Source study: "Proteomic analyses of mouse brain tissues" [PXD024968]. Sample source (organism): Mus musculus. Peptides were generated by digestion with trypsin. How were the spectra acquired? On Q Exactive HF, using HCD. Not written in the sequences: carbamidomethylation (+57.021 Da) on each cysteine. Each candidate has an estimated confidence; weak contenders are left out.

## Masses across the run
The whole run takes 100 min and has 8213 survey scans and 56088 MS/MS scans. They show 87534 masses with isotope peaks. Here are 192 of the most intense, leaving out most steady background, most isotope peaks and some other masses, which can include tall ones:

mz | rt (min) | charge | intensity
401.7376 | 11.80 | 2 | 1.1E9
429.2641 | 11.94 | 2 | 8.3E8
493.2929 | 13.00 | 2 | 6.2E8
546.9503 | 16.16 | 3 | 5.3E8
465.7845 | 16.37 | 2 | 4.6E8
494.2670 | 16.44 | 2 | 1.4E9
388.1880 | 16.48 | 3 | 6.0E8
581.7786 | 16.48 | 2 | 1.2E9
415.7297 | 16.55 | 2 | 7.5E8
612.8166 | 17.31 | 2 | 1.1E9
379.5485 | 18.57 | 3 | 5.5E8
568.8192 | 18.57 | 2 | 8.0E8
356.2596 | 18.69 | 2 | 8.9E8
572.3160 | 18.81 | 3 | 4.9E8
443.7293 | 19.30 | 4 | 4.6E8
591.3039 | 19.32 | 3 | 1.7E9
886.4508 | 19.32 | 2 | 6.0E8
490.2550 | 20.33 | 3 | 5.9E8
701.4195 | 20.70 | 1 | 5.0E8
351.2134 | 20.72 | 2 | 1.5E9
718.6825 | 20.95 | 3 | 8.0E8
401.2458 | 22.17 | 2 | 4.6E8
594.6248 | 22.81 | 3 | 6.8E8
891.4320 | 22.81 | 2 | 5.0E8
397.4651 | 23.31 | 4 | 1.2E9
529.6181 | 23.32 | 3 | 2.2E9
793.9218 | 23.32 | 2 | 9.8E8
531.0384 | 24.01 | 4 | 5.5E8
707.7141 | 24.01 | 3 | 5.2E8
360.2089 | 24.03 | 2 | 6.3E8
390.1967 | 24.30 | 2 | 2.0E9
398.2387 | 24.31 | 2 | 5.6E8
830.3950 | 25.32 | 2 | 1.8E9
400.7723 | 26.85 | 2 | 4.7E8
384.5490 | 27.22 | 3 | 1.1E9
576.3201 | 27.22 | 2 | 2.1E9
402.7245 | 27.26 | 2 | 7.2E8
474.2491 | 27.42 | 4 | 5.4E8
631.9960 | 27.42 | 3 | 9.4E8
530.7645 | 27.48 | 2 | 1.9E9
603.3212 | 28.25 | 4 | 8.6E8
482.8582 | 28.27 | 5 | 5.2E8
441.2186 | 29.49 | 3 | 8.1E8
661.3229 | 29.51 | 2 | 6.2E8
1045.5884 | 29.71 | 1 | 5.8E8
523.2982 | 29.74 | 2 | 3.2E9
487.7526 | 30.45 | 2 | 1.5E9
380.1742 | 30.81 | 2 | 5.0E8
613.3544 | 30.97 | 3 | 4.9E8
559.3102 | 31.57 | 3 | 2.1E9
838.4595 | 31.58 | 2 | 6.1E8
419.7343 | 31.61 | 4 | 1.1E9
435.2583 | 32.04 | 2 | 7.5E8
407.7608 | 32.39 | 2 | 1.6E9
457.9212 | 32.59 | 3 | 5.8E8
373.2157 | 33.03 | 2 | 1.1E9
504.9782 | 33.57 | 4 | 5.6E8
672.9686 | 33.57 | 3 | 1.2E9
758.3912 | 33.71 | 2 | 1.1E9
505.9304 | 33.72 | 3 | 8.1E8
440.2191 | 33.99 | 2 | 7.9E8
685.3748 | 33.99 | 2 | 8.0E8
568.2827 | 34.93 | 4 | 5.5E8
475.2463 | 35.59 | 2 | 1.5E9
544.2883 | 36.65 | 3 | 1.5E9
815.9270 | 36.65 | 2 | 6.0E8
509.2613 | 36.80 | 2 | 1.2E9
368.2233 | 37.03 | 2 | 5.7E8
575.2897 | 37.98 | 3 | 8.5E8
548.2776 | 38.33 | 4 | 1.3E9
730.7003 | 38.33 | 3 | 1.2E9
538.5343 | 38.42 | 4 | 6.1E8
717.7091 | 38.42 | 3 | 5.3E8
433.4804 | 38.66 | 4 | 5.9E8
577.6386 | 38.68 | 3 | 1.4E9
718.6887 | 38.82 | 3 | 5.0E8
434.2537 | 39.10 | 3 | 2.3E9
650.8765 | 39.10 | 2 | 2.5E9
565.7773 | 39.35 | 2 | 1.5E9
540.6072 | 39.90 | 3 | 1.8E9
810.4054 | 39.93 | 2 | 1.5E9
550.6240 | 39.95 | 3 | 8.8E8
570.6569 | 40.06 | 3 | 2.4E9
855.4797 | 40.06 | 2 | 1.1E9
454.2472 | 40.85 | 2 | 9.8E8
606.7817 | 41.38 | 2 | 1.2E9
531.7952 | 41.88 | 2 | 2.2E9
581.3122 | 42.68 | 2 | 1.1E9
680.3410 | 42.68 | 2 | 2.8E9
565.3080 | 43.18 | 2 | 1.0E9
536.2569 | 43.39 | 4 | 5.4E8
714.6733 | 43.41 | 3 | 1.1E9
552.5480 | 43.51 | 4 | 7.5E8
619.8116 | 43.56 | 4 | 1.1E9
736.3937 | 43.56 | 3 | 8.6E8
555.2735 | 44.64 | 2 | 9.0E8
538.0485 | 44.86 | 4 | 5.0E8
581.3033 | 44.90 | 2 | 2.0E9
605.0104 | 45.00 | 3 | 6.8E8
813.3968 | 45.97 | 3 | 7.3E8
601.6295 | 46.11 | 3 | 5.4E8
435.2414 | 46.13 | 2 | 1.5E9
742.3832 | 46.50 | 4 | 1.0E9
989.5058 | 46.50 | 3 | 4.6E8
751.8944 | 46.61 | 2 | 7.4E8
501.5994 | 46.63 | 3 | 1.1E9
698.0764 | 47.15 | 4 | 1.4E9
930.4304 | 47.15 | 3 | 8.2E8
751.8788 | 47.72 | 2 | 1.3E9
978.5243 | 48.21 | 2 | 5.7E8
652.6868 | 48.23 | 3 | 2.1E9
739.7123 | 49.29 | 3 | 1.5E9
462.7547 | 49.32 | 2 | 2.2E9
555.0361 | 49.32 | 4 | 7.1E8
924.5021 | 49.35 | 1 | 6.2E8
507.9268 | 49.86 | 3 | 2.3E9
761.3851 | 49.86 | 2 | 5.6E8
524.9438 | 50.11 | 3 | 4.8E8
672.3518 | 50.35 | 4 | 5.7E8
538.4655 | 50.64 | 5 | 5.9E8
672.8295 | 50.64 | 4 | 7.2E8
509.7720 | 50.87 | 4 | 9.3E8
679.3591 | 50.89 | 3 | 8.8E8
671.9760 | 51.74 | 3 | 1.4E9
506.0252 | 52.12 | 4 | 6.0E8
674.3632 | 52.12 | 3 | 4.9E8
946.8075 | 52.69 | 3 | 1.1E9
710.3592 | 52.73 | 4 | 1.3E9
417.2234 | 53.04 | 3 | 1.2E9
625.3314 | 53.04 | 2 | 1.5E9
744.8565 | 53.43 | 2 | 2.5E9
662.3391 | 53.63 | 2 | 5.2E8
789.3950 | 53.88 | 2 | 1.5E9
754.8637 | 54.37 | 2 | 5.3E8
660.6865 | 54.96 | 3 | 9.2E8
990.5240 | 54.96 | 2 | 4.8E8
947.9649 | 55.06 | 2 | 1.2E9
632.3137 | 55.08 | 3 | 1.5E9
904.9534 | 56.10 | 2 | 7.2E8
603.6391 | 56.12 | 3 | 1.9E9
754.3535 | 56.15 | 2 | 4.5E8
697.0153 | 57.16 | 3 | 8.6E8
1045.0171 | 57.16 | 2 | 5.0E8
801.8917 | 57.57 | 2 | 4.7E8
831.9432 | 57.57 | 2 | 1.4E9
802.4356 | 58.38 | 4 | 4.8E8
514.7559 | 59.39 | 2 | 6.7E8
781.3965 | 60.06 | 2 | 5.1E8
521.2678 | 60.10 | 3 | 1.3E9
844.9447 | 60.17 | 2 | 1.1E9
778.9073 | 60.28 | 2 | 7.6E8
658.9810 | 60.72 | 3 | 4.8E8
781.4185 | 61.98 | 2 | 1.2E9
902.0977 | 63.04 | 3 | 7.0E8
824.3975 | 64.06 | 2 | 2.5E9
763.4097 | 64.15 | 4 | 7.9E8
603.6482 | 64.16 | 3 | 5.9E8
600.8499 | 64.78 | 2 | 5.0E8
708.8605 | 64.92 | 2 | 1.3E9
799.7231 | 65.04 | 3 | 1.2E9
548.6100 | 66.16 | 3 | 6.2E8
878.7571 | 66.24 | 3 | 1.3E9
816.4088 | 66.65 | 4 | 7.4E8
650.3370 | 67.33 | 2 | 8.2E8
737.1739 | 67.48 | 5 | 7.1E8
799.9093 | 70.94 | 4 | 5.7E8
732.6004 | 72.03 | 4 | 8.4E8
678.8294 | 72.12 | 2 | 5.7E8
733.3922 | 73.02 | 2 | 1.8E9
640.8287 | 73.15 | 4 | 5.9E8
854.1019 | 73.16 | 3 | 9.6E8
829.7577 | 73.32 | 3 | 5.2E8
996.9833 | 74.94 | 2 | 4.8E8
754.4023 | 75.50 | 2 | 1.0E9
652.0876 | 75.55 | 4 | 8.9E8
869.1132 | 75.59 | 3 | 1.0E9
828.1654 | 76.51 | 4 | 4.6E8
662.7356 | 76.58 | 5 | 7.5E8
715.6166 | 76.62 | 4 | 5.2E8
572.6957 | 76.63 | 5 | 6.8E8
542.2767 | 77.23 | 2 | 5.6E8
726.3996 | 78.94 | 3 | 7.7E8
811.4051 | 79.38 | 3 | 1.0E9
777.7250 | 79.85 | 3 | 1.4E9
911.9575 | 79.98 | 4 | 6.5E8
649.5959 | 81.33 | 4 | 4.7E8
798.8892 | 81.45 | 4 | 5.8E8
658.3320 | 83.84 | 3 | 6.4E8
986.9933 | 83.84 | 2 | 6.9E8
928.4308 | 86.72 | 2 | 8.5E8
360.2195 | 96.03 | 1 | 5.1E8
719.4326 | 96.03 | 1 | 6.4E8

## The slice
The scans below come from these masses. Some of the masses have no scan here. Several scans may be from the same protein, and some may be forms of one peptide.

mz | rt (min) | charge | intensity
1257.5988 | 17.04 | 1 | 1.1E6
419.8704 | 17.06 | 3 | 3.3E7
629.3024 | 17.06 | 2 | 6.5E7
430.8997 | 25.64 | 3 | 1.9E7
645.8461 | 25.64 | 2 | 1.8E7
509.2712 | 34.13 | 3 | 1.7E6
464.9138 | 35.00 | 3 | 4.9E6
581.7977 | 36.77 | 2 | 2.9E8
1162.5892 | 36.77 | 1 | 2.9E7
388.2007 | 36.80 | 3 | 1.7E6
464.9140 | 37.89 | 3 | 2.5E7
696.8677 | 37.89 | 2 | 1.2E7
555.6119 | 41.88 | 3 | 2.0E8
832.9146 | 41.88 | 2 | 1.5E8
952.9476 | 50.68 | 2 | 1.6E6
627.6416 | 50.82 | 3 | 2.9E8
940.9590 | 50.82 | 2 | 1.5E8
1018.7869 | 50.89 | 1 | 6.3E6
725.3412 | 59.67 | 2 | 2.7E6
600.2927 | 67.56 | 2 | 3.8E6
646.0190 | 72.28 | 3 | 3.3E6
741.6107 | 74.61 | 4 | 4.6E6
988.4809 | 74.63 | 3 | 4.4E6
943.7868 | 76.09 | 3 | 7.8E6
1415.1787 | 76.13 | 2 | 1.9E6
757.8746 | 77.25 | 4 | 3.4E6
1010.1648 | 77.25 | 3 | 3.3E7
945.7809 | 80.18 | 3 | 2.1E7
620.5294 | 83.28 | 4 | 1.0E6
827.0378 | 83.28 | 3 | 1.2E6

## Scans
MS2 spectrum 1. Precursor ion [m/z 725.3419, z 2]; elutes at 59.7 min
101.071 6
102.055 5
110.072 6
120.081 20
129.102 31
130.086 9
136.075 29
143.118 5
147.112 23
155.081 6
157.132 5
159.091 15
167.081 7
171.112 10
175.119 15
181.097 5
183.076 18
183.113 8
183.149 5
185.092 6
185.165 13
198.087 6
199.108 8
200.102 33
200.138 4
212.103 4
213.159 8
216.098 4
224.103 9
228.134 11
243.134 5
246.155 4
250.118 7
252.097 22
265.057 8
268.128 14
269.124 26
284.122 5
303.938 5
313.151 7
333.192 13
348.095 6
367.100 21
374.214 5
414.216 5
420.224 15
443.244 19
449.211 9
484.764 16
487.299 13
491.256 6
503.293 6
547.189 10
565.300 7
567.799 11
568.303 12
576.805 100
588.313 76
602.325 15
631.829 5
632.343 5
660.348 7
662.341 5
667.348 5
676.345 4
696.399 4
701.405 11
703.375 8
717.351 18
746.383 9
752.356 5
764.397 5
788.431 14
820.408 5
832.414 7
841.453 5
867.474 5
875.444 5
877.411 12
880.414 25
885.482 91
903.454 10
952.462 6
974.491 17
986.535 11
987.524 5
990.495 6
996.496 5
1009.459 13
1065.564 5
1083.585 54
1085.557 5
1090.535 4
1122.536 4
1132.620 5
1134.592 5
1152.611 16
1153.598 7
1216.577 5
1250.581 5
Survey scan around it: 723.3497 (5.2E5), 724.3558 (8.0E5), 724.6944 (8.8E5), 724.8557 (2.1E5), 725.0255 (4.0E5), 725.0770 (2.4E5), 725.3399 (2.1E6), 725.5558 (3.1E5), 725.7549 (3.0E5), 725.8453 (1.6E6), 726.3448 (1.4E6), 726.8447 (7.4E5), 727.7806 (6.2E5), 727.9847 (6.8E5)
Fragment matches: 175.119: y1, 246.155: y2, 333.192: y3, 420.224: y4, 880.414: y8, 155.081: b2, 228.134: a3, 101.071: Imm-Q, 159.091: Imm-W
Peptide call: GPTWQLMTDSSAR 90%
Source protein: Isoform 2 of Phosphatidate phosphatase LPIN2 (Lpin2, Q99PI5-2)

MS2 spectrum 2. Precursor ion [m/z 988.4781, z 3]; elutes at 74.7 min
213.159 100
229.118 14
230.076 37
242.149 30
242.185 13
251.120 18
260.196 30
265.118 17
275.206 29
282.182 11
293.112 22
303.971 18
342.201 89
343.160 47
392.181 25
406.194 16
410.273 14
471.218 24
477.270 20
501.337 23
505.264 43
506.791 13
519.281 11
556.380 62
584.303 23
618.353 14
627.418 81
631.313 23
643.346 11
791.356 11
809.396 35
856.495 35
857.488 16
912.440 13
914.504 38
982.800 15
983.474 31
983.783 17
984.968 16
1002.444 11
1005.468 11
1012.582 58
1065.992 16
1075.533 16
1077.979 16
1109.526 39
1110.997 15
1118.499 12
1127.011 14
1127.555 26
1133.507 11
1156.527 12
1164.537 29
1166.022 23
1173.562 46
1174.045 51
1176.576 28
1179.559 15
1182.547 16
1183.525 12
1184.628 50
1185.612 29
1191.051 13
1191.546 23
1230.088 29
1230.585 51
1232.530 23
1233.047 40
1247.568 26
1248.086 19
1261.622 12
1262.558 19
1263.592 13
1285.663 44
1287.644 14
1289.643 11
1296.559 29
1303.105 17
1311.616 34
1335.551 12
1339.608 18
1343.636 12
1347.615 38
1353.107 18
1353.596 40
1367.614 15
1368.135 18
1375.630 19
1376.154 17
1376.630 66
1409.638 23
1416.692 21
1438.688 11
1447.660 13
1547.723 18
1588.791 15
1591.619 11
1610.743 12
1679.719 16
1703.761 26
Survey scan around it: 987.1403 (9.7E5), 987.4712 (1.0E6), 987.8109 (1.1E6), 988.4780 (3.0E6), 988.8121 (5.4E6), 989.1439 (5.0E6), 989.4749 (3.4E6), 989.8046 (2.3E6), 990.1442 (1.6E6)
Fragment matches: 275.206: y2, 556.380: y5, 627.418: y6, 856.495: y8, 1012.582: y10, 506.791: y10(2+), 1184.628: y12, 1285.663: y13, 643.346: y13(2+), 1416.692: y14, 1588.791: y16, 1065.992: y20(2+), 1109.526: y21(2+), 1173.562: y22(2+), 1230.088: y23(2+), 1311.616: y24(2+), 1376.154: y25(2+), 213.159: b2, 342.201: b3, 505.264: b4, 618.353: b5, 1133.507: b9, 1262.558: b10, 1375.630: b11, 1547.723: b13, 584.303: y12-NH3(2+), 1164.537: y22-H2O(2+), 1303.105: y24-NH3(2+), 1367.614: y25-NH3(2+), 477.270: a4, 982.800: p-NH3(3+), 229.118: VE internal, 230.076: ND internal, 242.149: LQ internal, 242.185: LK internal, 265.118: EY-CO internal, 282.182: PAL internal, 293.112: EY internal, 392.181: VEY internal, 406.194: EYL internal, 410.273: PALK internal, 1230.585: y23(2+) iso1
Peptide call: IVEYLQSYDEITAMTGDGVNDAPALKK with a sodium ion in place of a proton (+21.982 Da); the site is not settled 90%
Source protein: Sarcoplasmic/endoplasmic reticulum calcium ATPase 1 (Atp2a1, Q8R429)

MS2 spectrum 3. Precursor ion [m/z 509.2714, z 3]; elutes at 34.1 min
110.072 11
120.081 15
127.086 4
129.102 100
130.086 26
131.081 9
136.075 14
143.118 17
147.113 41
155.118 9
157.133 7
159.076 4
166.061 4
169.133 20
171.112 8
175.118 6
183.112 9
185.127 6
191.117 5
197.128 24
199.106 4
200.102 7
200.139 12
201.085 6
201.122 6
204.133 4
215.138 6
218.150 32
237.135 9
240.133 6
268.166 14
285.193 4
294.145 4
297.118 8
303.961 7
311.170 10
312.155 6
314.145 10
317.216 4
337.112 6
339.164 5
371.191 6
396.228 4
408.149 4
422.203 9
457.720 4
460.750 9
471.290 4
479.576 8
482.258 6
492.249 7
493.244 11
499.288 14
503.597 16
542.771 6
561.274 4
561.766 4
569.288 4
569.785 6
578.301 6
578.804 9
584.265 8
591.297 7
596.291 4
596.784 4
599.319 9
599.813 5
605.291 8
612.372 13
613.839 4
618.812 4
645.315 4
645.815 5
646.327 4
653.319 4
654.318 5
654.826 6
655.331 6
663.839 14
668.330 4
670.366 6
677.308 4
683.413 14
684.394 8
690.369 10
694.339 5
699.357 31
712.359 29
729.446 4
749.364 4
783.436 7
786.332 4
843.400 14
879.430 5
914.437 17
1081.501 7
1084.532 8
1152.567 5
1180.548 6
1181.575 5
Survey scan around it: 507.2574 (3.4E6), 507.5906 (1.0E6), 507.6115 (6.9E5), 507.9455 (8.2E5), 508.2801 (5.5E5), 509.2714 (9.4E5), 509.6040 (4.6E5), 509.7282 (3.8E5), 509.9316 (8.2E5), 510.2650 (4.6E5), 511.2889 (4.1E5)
Fragment matches: nothing assigned
Peptide call: no reliable match

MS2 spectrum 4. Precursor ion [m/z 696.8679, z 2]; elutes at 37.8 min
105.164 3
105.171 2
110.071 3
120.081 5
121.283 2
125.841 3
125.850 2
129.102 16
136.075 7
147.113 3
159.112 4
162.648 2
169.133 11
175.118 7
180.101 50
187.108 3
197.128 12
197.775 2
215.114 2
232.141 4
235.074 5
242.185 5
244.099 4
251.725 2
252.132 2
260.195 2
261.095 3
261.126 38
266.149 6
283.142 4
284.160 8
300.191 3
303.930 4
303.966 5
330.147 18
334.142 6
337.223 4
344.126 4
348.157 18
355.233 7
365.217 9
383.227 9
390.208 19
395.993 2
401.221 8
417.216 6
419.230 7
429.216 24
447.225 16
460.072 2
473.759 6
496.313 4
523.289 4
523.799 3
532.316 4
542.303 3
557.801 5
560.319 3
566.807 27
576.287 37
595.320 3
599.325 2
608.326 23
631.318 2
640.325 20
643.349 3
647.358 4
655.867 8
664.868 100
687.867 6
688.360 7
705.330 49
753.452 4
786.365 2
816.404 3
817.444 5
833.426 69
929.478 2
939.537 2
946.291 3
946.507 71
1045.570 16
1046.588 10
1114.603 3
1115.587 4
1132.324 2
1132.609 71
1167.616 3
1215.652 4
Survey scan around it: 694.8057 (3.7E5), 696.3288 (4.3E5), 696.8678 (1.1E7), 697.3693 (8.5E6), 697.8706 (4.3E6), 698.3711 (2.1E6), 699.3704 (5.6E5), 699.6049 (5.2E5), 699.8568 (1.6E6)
Fragment matches: 175.118: y1, 232.141: y2, 390.208: y4, 576.287: y5, 705.330: y6, 833.426: y7, 417.216: y7(2+), 946.507: y8, 473.759: y8(2+), 1045.570: y9, 523.289: y9(2+), 1132.609: y10, 566.807: y10(2+), 640.325: y11(2+), 261.126: b2, 348.157: b3, 447.225: b4, 817.444: b7, 215.114: y2-NH3, 816.404: y7-NH3, 929.478: y8-NH3, 1114.603: y10-H2O, 1115.587: y10-NH3, 557.801: y10-H2O(2+), 1215.652: y11-CH4SO, 608.326: y11-CH4SO(2+), 631.318: y11-H2O(2+), 197.128: b2-CH4SO, 284.160: b3-CH4SO, 330.147: b3-H2O, 383.227: b4-CH4SO, 429.216: b4-H2O, 496.313: b5-CH4SO, 542.303: b5-H2O, 753.452: b7-CH4SO, 419.230: a4, 664.868: p-CH4SO(2+), 687.867: p-H2O(2+), 688.360: p-NH3(2+), 159.112: SV-CO internal, 187.108: SV internal, 235.074: M(ox)S internal, 242.185: IK internal, 300.191: SVI internal, 334.142: M(ox)SV internal
Peptide call: IM(ox)SVIKEWGTGR 99%
Source protein: Sarcoplasmic/endoplasmic reticulum calcium ATPase 1 (Atp2a1, Q8R429)

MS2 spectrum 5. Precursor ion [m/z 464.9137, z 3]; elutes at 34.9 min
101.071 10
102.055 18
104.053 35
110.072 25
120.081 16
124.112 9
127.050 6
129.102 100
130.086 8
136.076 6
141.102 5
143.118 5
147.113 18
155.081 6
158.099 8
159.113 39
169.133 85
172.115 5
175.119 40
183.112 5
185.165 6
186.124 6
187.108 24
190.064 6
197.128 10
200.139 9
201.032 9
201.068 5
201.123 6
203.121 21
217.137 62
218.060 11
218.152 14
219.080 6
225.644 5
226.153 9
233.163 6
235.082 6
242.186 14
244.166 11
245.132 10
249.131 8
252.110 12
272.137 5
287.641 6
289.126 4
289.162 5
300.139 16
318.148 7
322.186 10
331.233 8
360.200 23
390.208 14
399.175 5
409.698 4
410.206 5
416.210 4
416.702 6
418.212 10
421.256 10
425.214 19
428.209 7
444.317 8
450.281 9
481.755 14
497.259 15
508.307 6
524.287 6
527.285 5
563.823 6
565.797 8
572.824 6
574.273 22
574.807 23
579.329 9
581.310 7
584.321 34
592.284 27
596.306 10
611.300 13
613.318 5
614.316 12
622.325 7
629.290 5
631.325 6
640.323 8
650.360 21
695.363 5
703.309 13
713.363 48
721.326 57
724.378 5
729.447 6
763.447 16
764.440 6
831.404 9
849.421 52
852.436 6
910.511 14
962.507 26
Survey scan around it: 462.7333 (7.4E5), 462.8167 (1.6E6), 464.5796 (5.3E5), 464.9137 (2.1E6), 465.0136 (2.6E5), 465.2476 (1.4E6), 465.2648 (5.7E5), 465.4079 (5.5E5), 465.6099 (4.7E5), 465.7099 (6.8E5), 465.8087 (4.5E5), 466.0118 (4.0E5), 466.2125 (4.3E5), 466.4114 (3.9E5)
The same neutral mass as scan 4, at another charge, but 3 min earlier. A modification may sit on another residue here, which would move the fragments between the two sites. The peaks in common include scan 4's y1, y4 and y11(2+).
Fragment matches: 175.119: y1, 390.208: y4, 592.284: y5, 721.326: y6, 849.421: y7, 425.214: y7(2+), 962.507: y8, 481.755: y8(2+), 574.807: y10(2+), 640.323: y11(2+), 245.132: b2, 574.273: y5-H2O, 287.641: y5-H2O(2+), 703.309: y6-H2O, 831.404: y7-H2O, 416.210: y7-H2O(2+), 416.702: y7-NH3(2+), 565.797: y10-H2O(2+), 631.325: y11-H2O(2+), 217.137: a2, 300.139: MSV-H2O internal, 318.148: MSV internal, 102.055: Imm-E, 104.053: Imm-M
Peptide call: IMSVIKEW(ox)GTGR 90%
Source protein: Sarcoplasmic/endoplasmic reticulum calcium ATPase 1 (Atp2a1, Q8R429)

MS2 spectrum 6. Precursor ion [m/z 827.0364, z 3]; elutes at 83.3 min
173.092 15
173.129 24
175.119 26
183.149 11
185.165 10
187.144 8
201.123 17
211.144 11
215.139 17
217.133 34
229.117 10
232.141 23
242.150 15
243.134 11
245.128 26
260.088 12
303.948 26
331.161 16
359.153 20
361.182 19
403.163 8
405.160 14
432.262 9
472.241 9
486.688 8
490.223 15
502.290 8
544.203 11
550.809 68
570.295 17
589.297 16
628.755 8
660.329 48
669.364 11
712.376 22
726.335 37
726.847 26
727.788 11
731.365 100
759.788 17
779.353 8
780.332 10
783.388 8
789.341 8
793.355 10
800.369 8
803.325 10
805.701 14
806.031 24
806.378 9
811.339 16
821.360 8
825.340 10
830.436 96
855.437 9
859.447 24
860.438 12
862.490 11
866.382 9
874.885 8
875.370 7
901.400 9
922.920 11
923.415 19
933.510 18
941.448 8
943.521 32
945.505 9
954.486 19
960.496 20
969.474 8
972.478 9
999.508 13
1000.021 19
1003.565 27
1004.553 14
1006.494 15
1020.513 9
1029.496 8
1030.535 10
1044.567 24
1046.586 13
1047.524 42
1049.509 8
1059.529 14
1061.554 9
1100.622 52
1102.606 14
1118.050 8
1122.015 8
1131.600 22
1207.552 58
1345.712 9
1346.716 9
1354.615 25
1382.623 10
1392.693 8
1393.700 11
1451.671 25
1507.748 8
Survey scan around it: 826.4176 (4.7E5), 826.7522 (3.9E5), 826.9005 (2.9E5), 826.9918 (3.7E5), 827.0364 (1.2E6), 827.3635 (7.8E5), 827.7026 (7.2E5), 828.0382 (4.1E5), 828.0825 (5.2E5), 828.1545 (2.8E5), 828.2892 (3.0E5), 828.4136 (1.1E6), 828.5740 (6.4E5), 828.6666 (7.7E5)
Fragment matches: 175.119: y1, 232.141: y2, 361.182: y3, 490.223: y4, 589.297: y5, 660.329: y6, 731.365: y7, 830.436: y8, 943.521: y9, 1044.567: y10, 1131.600: y11, 1392.693: y13, 1507.748: y14, 866.382: y16(2+), 922.920: y17(2+), 793.355: y22(3+), 173.092: b2, 821.360: p-NH3(3+), 242.150: VAA internal, 923.415: y17(2+) iso1, 1393.700: y13 iso1
Peptide call: TASEM(ox)VLADDNFSTIVAAVEEGR plus a potassium ion in place of a proton (+37.956 Da), site not determined 90%
Source protein: Sarcoplasmic/endoplasmic reticulum calcium ATPase 1 (Atp2a1, Q8R429) (or a close relative)

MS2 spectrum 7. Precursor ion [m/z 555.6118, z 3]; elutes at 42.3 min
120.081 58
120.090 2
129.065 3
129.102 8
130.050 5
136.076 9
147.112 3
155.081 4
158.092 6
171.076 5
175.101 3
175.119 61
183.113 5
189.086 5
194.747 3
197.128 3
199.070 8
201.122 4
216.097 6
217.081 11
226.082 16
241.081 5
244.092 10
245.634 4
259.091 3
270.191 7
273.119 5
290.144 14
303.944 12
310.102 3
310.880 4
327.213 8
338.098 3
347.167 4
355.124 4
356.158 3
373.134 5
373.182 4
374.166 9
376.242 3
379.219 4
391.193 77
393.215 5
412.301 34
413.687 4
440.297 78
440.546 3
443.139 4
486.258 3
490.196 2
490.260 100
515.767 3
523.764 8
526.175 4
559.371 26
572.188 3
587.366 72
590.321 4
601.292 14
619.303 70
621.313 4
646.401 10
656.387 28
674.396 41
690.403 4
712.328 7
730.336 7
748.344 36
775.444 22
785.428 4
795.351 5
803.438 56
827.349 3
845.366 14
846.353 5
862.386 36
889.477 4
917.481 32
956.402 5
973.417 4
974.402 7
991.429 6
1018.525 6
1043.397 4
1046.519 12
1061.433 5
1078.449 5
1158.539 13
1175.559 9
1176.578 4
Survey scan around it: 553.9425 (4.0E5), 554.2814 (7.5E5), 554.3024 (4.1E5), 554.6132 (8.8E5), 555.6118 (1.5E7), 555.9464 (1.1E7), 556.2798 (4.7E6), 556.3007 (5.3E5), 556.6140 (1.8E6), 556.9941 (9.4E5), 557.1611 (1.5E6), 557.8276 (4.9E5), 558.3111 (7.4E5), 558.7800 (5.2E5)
Fragment matches: 175.119: y1, 290.144: y2, 391.193: y3, 490.260: y4, 245.634: y4(2+), 619.303: y5, 748.344: y6, 862.386: y7, 991.429: y8, 270.191: b2, 327.213: b3, 440.297: b4, 587.366: b5, 674.396: b6, 803.438: b7, 917.481: b8, 1046.519: b9, 523.764: b9(2+), 1175.559: b10, 158.092: y1-NH3, 273.119: y2-NH3, 373.182: y3-H2O, 374.166: y3-NH3, 601.292: y5-H2O, 730.336: y6-H2O, 845.366: y7-NH3, 973.417: y8-H2O, 974.402: y8-NH3, 1061.433: y9-NH3, 656.387: b6-H2O, 785.428: b7-H2O, 393.215: b7-H2O(2+), 1158.539: b10-NH3, 412.301: a4, 559.371: a5, 646.401: a6, 775.444: a7, 1018.525: a9, 183.113: VT-H2O internal, 189.086: SE-CO internal, 199.070: SE-H2O internal, 201.122: VT internal, 216.097: EN-CO internal, 217.081: SE internal, 226.082: EN-H2O internal, 241.081: EE-H2O internal, 244.092: EN internal, 259.091: EE internal, 355.124: ENE-H2O internal, 373.134: ENE internal, 120.081: Imm-F
Peptide call: RIGIFSENEEVTDR 99%
Source protein: Sarcoplasmic/endoplasmic reticulum calcium ATPase 1 (Atp2a1, Q8R429)

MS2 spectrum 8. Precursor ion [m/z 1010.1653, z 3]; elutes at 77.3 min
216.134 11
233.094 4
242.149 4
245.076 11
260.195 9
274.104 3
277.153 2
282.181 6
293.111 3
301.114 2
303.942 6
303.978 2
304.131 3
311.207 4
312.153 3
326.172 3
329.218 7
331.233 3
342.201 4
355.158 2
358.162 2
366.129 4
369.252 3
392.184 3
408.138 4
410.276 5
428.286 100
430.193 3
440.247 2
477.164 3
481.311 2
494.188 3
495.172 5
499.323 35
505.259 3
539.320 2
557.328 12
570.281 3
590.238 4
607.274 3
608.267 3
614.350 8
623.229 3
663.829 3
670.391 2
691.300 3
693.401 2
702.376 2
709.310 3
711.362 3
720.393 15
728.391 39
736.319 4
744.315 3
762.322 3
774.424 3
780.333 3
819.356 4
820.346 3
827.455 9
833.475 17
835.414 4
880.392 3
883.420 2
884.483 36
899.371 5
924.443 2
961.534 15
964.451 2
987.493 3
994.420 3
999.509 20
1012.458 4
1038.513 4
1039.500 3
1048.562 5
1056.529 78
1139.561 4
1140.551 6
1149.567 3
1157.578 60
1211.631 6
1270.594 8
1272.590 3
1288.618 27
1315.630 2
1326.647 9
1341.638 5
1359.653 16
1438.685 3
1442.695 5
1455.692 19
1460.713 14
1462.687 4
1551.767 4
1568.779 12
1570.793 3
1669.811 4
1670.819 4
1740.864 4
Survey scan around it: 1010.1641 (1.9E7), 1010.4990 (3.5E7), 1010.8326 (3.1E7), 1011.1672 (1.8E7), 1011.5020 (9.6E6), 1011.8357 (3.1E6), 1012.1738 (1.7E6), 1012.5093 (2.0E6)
Fragment matches: 260.195: y2, 331.233: y3, 499.323: y5, 614.350: y6, 728.391: y7, 827.455: y8, 884.483: y9, 999.509: y10, 1056.529: y11, 1157.578: y12, 1288.618: y13, 1359.653: y14, 1460.713: y15, 216.134: b2, 329.218: b3, 428.286: b4, 557.328: b5, 720.393: b6, 833.475: b7, 961.534: b8, 1048.562: b9, 1211.631: b10, 1326.647: b11, 663.829: b11(2+), 1455.692: b12, 1568.779: b13, 835.414: b14(2+), 1740.864: b15, 711.362: y7-NH3, 1038.513: y11-H2O, 1039.500: y11-NH3, 1139.561: y12-H2O, 1140.551: y12-NH3, 1341.638: y14-H2O, 1442.695: y15-H2O, 311.207: b3-H2O, 410.276: b4-H2O, 539.320: b5-H2O, 702.376: b6-H2O, 1551.767: b13-NH3, 233.094: MT internal, 242.149: LQ internal, 245.076: DE internal, 274.104: TGD internal, 277.153: YL internal, 282.181: PAL internal, 293.111: EY internal, 301.114: NDA internal, 304.131: TAM internal, 342.201: IVE internal, 355.158: DAPA internal, 358.162: DEI internal, 366.129: SYD internal, 408.138: YDE internal, 494.188: QSYD internal, 495.172: SYDE internal
Peptide call: SKIVEYLQSYDEITAMTGDGVNDAPALK 99%
Source protein: Sarcoplasmic/endoplasmic reticulum calcium ATPase 1 (Atp2a1, Q8R429)

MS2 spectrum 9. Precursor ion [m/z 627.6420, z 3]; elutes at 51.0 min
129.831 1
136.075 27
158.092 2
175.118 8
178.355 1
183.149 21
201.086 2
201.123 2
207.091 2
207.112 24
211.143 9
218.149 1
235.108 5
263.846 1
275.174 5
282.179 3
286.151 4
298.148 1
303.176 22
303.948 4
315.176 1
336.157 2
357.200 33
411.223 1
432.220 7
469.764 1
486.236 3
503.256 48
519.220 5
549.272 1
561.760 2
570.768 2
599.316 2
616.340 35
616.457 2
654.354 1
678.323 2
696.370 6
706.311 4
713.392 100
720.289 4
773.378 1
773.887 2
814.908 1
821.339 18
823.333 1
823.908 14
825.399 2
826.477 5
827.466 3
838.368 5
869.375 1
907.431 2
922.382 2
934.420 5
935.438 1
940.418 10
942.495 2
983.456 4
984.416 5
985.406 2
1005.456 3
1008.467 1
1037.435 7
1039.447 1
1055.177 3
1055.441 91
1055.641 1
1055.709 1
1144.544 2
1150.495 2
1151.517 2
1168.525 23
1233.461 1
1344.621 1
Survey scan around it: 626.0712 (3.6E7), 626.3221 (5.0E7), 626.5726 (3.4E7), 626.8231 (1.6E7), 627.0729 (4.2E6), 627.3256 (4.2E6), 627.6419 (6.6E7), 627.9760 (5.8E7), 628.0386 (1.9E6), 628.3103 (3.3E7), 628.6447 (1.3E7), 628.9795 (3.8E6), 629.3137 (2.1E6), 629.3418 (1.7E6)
Fragment matches: 175.118: y1, 303.176: y2, 432.220: y3, 503.256: y4, 616.340: y5, 713.392: y6, 357.200: y6(2+), 826.477: y7, 773.378: y13(2+), 823.908: y14(2+), 235.108: b2, 336.157: b3, 549.272: b5, 678.323: b6, 940.418: b8, 1055.441: b9, 1168.525: b10, 158.092: y1-NH3, 286.151: y2-NH3, 599.316: y5-NH3, 696.370: y6-NH3, 814.908: y14-H2O(2+), 1037.435: b9-H2O, 519.220: b9-H2O(2+), 207.112: a2, 183.149: LP-CO internal, 201.086: AE internal, 211.143: LP internal, 282.179: PLA internal, 315.176: TGR internal, 411.223: PLAE internal, 136.075: Imm-Y
Peptide call: AYTGREFDDLPLAEQR 99%
Source protein: Sarcoplasmic/endoplasmic reticulum calcium ATPase 1 (Atp2a1, Q8R429)

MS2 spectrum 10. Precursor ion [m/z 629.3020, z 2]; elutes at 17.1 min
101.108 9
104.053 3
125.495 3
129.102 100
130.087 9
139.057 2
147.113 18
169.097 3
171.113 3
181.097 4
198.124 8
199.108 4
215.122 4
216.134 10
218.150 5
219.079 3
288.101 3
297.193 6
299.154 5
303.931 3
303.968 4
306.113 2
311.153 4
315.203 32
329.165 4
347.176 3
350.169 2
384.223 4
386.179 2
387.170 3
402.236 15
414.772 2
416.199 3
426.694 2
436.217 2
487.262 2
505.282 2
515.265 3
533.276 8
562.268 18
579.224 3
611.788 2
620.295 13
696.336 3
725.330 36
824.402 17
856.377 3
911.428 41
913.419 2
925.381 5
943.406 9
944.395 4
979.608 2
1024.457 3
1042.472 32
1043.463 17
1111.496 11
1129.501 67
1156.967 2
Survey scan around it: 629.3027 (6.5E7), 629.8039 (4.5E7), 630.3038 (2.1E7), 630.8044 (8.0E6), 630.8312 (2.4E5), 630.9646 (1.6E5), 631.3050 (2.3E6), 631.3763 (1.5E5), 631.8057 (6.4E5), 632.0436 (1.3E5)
Fragment matches: 147.113: y1, 218.150: y2, 315.203: y3, 402.236: y4, 562.268: y5, 725.330: y6, 824.402: y7, 911.428: y8, 1042.472: y9, 1129.501: y10, 216.134: b2, 347.176: b3, 533.276: b5, 696.336: b6, 856.377: b7, 943.406: b8, 1111.496: b10, 129.102: y1-H2O, 130.087: y1-NH3, 297.193: y3-H2O, 384.223: y4-H2O, 1024.457: y9-H2O, 198.124: b2-H2O, 199.108: b2-NH3, 329.165: b3-H2O, 416.199: b4-H2O, 515.265: b5-H2O, 101.108: a1, 505.282: a5, 620.295: p-H2O(2+), 169.097: PA internal, 219.079: SM internal, 288.101: SMS-H2O internal, 306.113: SMS internal, 350.169: SVY internal, 104.053: Imm-M
Peptide call: KSMSVYCSPAK 99%
Source protein: Sarcoplasmic/endoplasmic reticulum calcium ATPase 1 (Atp2a1, Q8R429)

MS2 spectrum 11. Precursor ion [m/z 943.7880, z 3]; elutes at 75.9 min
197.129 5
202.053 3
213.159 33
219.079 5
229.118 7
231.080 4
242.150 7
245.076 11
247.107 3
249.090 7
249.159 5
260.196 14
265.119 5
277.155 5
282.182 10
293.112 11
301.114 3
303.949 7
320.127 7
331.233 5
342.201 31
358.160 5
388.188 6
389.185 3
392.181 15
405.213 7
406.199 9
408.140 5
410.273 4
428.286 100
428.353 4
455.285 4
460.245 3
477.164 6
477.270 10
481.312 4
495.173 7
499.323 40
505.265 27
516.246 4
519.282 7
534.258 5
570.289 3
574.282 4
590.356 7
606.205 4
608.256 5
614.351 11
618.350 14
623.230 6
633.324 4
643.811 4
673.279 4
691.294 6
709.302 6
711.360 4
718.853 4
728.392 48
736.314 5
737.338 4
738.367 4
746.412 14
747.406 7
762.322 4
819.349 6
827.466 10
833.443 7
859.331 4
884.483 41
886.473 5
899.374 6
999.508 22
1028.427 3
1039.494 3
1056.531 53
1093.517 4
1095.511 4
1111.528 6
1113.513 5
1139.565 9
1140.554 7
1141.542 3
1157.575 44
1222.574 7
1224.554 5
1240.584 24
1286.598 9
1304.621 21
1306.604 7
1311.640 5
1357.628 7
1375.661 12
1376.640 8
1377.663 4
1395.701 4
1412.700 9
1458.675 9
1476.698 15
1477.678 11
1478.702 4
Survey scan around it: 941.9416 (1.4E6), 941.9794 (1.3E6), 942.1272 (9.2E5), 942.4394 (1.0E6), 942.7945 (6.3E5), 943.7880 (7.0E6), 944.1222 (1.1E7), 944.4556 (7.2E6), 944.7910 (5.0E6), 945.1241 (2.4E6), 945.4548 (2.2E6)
Compared with scan 8, the neutral mass is about 199.13 Da lighter. Recurring here: scan 8's y5, y6, y7, y8, y9, y10, y11 and y12.
Fragment matches: 260.196: y2, 331.233: y3, 428.286: y4, 499.323: y5, 614.351: y6, 728.392: y7, 827.466: y8, 884.483: y9, 999.508: y10, 1056.531: y11, 1157.575: y12, 1304.621: y13, 1375.661: y14, 1476.698: y15, 213.159: b2, 342.201: b3, 505.265: b4, 618.350: b5, 746.412: b6, 833.443: b7, 1111.528: b9, 410.273: y4-H2O, 711.360: y7-NH3, 1039.494: y11-NH3, 1139.565: y12-H2O, 1140.554: y12-NH3, 570.289: y12-H2O(2+), 1286.598: y13-H2O, 643.811: y13-H2O(2+), 1357.628: y14-H2O, 1412.700: y15-CH4SO, 1458.675: y15-H2O, 1093.517: b9-H2O, 477.270: a4, 590.356: a5, 219.079: AM(ox) internal, 229.118: VE internal, 231.080: M(ox)T-H2O internal, 242.150: LQ internal, 245.076: DE internal, 249.090: M(ox)T internal, 249.159: YL-CO internal, 265.119: EY-CO internal, 277.155: YL internal, 282.182: PAL internal, 293.112: EY internal, 301.114: NDA internal, 320.127: TAM(ox) internal, 358.160: DEI internal, 388.188: EYL-H2O internal, 392.181: VEY internal, 405.213: YLQ internal, 406.199: EYL internal, 408.140: YDE internal, 495.173: SYDE internal, 534.258: EYLQ internal
Peptide call: IVEYLQSYDEITAM(ox)TGDGVNDAPALK 99%
Source protein: Sarcoplasmic/endoplasmic reticulum calcium ATPase 1 (Atp2a1, Q8R429)

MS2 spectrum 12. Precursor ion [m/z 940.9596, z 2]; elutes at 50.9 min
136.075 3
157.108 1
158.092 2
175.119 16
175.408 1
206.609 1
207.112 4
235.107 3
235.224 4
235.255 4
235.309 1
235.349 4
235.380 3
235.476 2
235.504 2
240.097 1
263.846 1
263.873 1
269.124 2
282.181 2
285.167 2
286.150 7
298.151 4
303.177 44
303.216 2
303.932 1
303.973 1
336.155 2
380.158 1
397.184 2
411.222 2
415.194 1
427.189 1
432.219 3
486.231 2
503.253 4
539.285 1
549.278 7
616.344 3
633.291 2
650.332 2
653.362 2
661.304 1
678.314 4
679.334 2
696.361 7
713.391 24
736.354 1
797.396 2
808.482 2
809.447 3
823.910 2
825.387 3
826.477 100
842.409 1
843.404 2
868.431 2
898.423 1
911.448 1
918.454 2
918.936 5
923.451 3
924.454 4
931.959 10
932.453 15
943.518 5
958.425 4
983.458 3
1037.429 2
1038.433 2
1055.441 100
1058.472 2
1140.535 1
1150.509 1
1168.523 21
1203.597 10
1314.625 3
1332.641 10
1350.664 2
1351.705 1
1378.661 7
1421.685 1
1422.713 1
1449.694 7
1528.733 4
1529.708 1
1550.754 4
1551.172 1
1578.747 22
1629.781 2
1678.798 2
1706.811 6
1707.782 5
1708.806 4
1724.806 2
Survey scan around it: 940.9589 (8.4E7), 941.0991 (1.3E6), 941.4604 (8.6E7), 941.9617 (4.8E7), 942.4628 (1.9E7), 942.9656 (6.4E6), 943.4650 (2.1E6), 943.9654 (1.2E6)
The same neutral mass as scan 9, in a different charge state and at about the same time. The peaks in common include scan 9's y1, y2, y3, y4, y5, y6, y7 and y14(2+).
Fragment matches: 175.119: y1, 303.177: y2, 432.219: y3, 503.253: y4, 616.344: y5, 713.391: y6, 826.477: y7, 1203.597: y10, 1332.641: y11, 823.910: y14(2+), 235.107: b2, 336.155: b3, 549.278: b5, 678.314: b6, 825.387: b7, 1055.441: b9, 1168.523: b10, 633.291: b11(2+), 1378.661: b12, 1449.694: b13, 1578.747: b14, 1706.811: b15, 157.108: y1-H2O, 158.092: y1-NH3, 285.167: y2-H2O, 286.150: y2-NH3, 415.194: y3-NH3, 486.231: y4-NH3, 696.361: y6-NH3, 809.447: y7-NH3, 1314.625: y11-H2O, 736.354: y12-NH3(2+), 1528.733: y13-NH3, 1629.781: y14-NH3, 1037.429: b9-H2O, 1150.509: b10-H2O, 207.112: a2, 797.396: a7, 1140.535: a10, 1350.664: a12, 1550.754: a14, 1678.798: a15, 931.959: p-H2O(2+), 932.453: p-NH3(2+), 282.181: PLA internal, 411.222: PLAE internal, 539.285: PLAEQ internal, 136.075: Imm-Y, 1038.433: b9-H2O iso1
Peptide call: AYTGREFDDLPLAEQR 99%
Source protein: Sarcoplasmic/endoplasmic reticulum calcium ATPase 1 (Atp2a1, Q8R429)

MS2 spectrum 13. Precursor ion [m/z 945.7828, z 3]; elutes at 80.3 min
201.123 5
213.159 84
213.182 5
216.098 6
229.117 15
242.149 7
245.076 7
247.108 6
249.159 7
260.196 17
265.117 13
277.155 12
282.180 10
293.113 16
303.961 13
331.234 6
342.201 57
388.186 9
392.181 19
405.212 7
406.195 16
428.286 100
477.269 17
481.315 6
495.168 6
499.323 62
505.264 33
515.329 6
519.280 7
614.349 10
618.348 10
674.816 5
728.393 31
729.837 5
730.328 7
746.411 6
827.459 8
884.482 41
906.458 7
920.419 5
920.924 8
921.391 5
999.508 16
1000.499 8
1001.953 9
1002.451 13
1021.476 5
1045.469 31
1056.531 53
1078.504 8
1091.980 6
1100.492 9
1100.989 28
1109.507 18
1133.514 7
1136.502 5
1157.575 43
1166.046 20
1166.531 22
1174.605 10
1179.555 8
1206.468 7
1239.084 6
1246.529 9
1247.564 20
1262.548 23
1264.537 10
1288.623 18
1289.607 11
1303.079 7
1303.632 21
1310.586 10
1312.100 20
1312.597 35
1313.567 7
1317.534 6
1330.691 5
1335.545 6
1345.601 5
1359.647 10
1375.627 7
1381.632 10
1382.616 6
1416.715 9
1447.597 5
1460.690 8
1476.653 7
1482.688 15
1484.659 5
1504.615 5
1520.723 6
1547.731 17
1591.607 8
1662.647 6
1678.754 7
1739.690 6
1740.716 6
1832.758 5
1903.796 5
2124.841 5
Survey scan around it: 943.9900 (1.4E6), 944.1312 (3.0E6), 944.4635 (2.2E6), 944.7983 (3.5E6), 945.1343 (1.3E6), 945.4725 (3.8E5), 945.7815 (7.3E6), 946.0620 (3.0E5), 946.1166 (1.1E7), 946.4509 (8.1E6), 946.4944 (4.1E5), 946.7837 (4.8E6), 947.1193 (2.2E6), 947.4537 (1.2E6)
Fragment matches: nothing assigned
Peptide call: no reliable match

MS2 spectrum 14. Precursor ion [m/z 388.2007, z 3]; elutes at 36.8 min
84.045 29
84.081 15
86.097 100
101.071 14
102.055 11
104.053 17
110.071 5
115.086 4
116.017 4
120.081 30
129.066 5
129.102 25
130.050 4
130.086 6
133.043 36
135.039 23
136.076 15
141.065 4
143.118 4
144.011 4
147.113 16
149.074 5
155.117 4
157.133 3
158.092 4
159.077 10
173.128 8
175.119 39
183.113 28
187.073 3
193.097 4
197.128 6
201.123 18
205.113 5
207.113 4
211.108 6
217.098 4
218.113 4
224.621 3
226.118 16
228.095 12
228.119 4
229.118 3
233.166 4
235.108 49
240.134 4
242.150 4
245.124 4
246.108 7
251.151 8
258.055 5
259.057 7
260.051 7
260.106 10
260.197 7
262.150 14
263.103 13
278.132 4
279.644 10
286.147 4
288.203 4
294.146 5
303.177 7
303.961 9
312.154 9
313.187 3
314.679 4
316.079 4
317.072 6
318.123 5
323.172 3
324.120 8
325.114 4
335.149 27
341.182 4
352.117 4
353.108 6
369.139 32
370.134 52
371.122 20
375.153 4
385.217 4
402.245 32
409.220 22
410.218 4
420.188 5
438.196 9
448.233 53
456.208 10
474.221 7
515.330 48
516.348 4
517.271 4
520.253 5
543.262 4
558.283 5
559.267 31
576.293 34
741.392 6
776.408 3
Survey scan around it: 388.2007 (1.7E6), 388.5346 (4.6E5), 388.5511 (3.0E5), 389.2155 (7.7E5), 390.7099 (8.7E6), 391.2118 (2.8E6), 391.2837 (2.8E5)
Fragment matches: 175.119: y1, 335.149: y2, 448.233: y3, 224.621: y3(2+), 576.293: y4, 776.408: y6, 517.271: y9(2+), 229.118: b2, 474.221: b5, 158.092: y1-NH3, 318.123: y2-NH3, 558.283: y4-H2O, 559.267: y4-NH3, 211.108: b2-H2O, 312.154: b3-H2O, 456.208: b5-H2O, 102.055: a1, 201.123: a2, 246.108: TGS internal, 84.045: Imm-E-H2O, 86.097: Imm-L/I, 101.071: Imm-Q, 133.043: Imm-C(cam)
Peptide call: EVTGSIQLCR 99%
Source protein: Sarcoplasmic/endoplasmic reticulum calcium ATPase 1 (Atp2a1, Q8R429)

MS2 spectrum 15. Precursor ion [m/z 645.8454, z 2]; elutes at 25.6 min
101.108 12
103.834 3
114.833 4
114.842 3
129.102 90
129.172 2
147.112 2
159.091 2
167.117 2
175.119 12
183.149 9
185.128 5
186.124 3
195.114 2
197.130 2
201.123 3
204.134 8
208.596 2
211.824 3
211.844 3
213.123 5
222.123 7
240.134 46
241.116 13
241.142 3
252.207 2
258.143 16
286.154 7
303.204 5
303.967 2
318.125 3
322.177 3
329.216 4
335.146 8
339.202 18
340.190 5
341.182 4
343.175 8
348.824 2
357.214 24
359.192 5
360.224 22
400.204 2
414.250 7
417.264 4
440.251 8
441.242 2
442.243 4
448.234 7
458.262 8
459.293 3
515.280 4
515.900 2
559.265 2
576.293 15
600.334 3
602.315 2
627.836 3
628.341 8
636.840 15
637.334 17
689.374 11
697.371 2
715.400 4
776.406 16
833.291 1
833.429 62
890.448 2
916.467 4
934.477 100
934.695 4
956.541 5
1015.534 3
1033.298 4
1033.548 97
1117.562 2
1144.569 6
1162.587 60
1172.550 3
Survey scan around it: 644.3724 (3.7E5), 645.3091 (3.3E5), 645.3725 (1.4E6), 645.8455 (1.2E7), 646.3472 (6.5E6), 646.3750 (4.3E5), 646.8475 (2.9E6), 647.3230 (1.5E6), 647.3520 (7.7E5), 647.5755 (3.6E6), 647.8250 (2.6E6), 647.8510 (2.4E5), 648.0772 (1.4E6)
Compared with scan 14, this peptide measures about 128.10 Da heavier. The peaks in common include scan 14's y1, y2, y3, y4 and y6. Moved by the same mass: scan 14's b2 to 357.214 (b3 here), b5 to 602.315 (b6 here).
Fragment matches: 175.119: y1, 335.146: y2, 448.234: y3, 576.293: y4, 689.374: y5, 776.406: y6, 833.429: y7, 934.477: y8, 1033.548: y9, 1162.587: y10, 258.143: b2, 357.214: b3, 458.262: b4, 515.280: b5, 602.315: b6, 715.400: b7, 956.541: b9, 318.125: y2-NH3, 559.265: y4-NH3, 916.467: y8-H2O, 1015.534: y9-H2O, 1144.569: y10-H2O, 240.134: b2-H2O, 241.116: b2-NH3, 339.202: b3-H2O, 340.190: b3-NH3, 440.251: b4-H2O, 101.108: a1, 329.216: a3, 636.840: p-H2O(2+), 637.334: p-NH3(2+), 201.123: VT internal, 359.192: TGSI internal
Peptide call: KEVTGSIQLCR 99%
Source protein: Sarcoplasmic/endoplasmic reticulum calcium ATPase 1 (Atp2a1, Q8R429)

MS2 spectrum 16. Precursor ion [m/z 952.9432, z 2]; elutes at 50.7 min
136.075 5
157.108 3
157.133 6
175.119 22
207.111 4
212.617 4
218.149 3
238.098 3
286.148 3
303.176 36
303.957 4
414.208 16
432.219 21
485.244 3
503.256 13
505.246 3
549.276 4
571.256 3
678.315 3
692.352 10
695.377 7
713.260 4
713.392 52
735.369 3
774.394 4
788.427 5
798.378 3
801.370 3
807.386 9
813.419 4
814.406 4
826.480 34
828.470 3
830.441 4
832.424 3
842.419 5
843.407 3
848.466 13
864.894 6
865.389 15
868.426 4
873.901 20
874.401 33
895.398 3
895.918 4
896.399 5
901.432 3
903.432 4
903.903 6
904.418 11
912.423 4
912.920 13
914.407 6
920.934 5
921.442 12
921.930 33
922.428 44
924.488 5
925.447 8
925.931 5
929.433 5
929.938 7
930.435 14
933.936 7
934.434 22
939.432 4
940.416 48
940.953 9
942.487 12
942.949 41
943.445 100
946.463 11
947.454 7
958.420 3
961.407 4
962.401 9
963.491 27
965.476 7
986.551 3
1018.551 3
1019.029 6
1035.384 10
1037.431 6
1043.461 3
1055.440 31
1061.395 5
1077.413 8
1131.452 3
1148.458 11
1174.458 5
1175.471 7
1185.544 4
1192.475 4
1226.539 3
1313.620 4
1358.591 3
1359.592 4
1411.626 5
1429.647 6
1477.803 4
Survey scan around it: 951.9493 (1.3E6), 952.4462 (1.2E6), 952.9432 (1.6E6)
Relative to scan 12, this peptide measures about 23.97 Da heavier. Recurring here: scan 12's b5, b6, y1, y2, y3, y4, y6 and y7. Shifted by that mass: that scan's b10 to 1192.475.
Fragment matches: 175.119: y1, 303.176: y2, 432.219: y3, 503.256: y4, 713.392: y6, 826.480: y7, 549.276: b5, 678.315: b6, 940.416: b8, 1192.475: b10, 157.108: y1-H2O, 286.148: y2-NH3, 414.208: y3-H2O, 485.244: y4-H2O, 695.377: y6-H2O, 947.454: y8-H2O, 807.386: b7-H2O, 1061.395: b9-H2O, 1174.458: b10-H2O, 207.111: a2, 912.423: a8, 136.075: Imm-Y, 1175.471: b10-H2O iso1
Peptide call: AYTGREFDDLPLAEQR plus an aluminium ion in place of three protons (+23.958 Da), site not determined 90%
Source protein: Sarcoplasmic/endoplasmic reticulum calcium ATPase 1 (Atp2a1, Q8R429)

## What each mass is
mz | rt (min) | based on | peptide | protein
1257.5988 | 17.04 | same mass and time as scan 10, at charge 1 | KSMSVYCSPAK | Atp2a1
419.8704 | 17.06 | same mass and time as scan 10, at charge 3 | KSMSVYCSPAK | Atp2a1
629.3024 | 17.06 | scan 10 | KSMSVYCSPAK | Atp2a1
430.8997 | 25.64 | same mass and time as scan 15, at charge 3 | KEVTGSIQLCR | Atp2a1
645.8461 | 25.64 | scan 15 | KEVTGSIQLCR | Atp2a1
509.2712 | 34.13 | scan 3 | unknown | -
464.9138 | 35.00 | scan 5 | IMSVIKEW(ox)GTGR | Atp2a1
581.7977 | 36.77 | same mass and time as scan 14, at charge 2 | EVTGSIQLCR | Atp2a1
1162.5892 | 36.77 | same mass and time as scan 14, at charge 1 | EVTGSIQLCR | Atp2a1
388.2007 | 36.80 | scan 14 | EVTGSIQLCR | Atp2a1
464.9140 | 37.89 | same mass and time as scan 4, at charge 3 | IM(ox)SVIKEWGTGR | Atp2a1
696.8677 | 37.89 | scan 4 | IM(ox)SVIKEWGTGR | Atp2a1
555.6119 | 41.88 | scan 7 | RIGIFSENEEVTDR | Atp2a1
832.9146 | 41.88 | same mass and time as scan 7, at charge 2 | RIGIFSENEEVTDR | Atp2a1
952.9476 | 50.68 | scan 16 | AYTGREFDDLPLAEQR plus an aluminium ion in place of three protons (+23.958 Da), site not determined | Atp2a1
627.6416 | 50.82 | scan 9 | AYTGREFDDLPLAEQR | Atp2a1
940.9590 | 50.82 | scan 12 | AYTGREFDDLPLAEQR | Atp2a1
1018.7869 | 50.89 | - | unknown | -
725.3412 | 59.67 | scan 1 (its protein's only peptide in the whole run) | GPTWQLMTDSSAR | Lpin2 (rests on one peptide)
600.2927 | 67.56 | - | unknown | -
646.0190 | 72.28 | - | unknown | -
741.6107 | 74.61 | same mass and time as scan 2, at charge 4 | IVEYLQSYDEITAMTGDGVNDAPALKK, carrying a sodium ion in place of a proton (+21.982 Da) at an undetermined site | Atp2a1
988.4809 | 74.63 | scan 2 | IVEYLQSYDEITAMTGDGVNDAPALKK plus a sodium ion in place of a proton (+21.982 Da), site not determined | Atp2a1
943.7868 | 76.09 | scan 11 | IVEYLQSYDEITAM(ox)TGDGVNDAPALK | Atp2a1
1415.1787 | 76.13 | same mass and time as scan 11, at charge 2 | IVEYLQSYDEITAM(ox)TGDGVNDAPALK | Atp2a1
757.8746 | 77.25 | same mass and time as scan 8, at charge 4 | SKIVEYLQSYDEITAMTGDGVNDAPALK | Atp2a1
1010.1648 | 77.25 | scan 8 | SKIVEYLQSYDEITAMTGDGVNDAPALK | Atp2a1
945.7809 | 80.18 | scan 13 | unknown | -
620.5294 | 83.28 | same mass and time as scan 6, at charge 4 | TASEM(ox)VLADDNFSTIVAAVEEGR and a potassium ion in place of a proton (+37.956 Da), position not fixed by the fragments | Atp2a1 (or a close relative)
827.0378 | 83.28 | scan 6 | TASEM(ox)VLADDNFSTIVAAVEEGR, carrying a potassium ion in place of a proton (+37.956 Da) at an undetermined site | Atp2a1 (or a close relative)

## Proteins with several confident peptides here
- Scans 2, 4, 5, 6, 7, 8, 9, 10, 11, 12, 14, 15 and 16: 10 peptides of Sarcoplasmic/endoplasmic reticulum calcium ATPase 1 (Atp2a1, Q8R429). These scans cover residues 492-502, 545-556, 605-615, 638-667, 685-713 and 729-751 of its 994 residues. 1 of the peptides could also come from a close relative.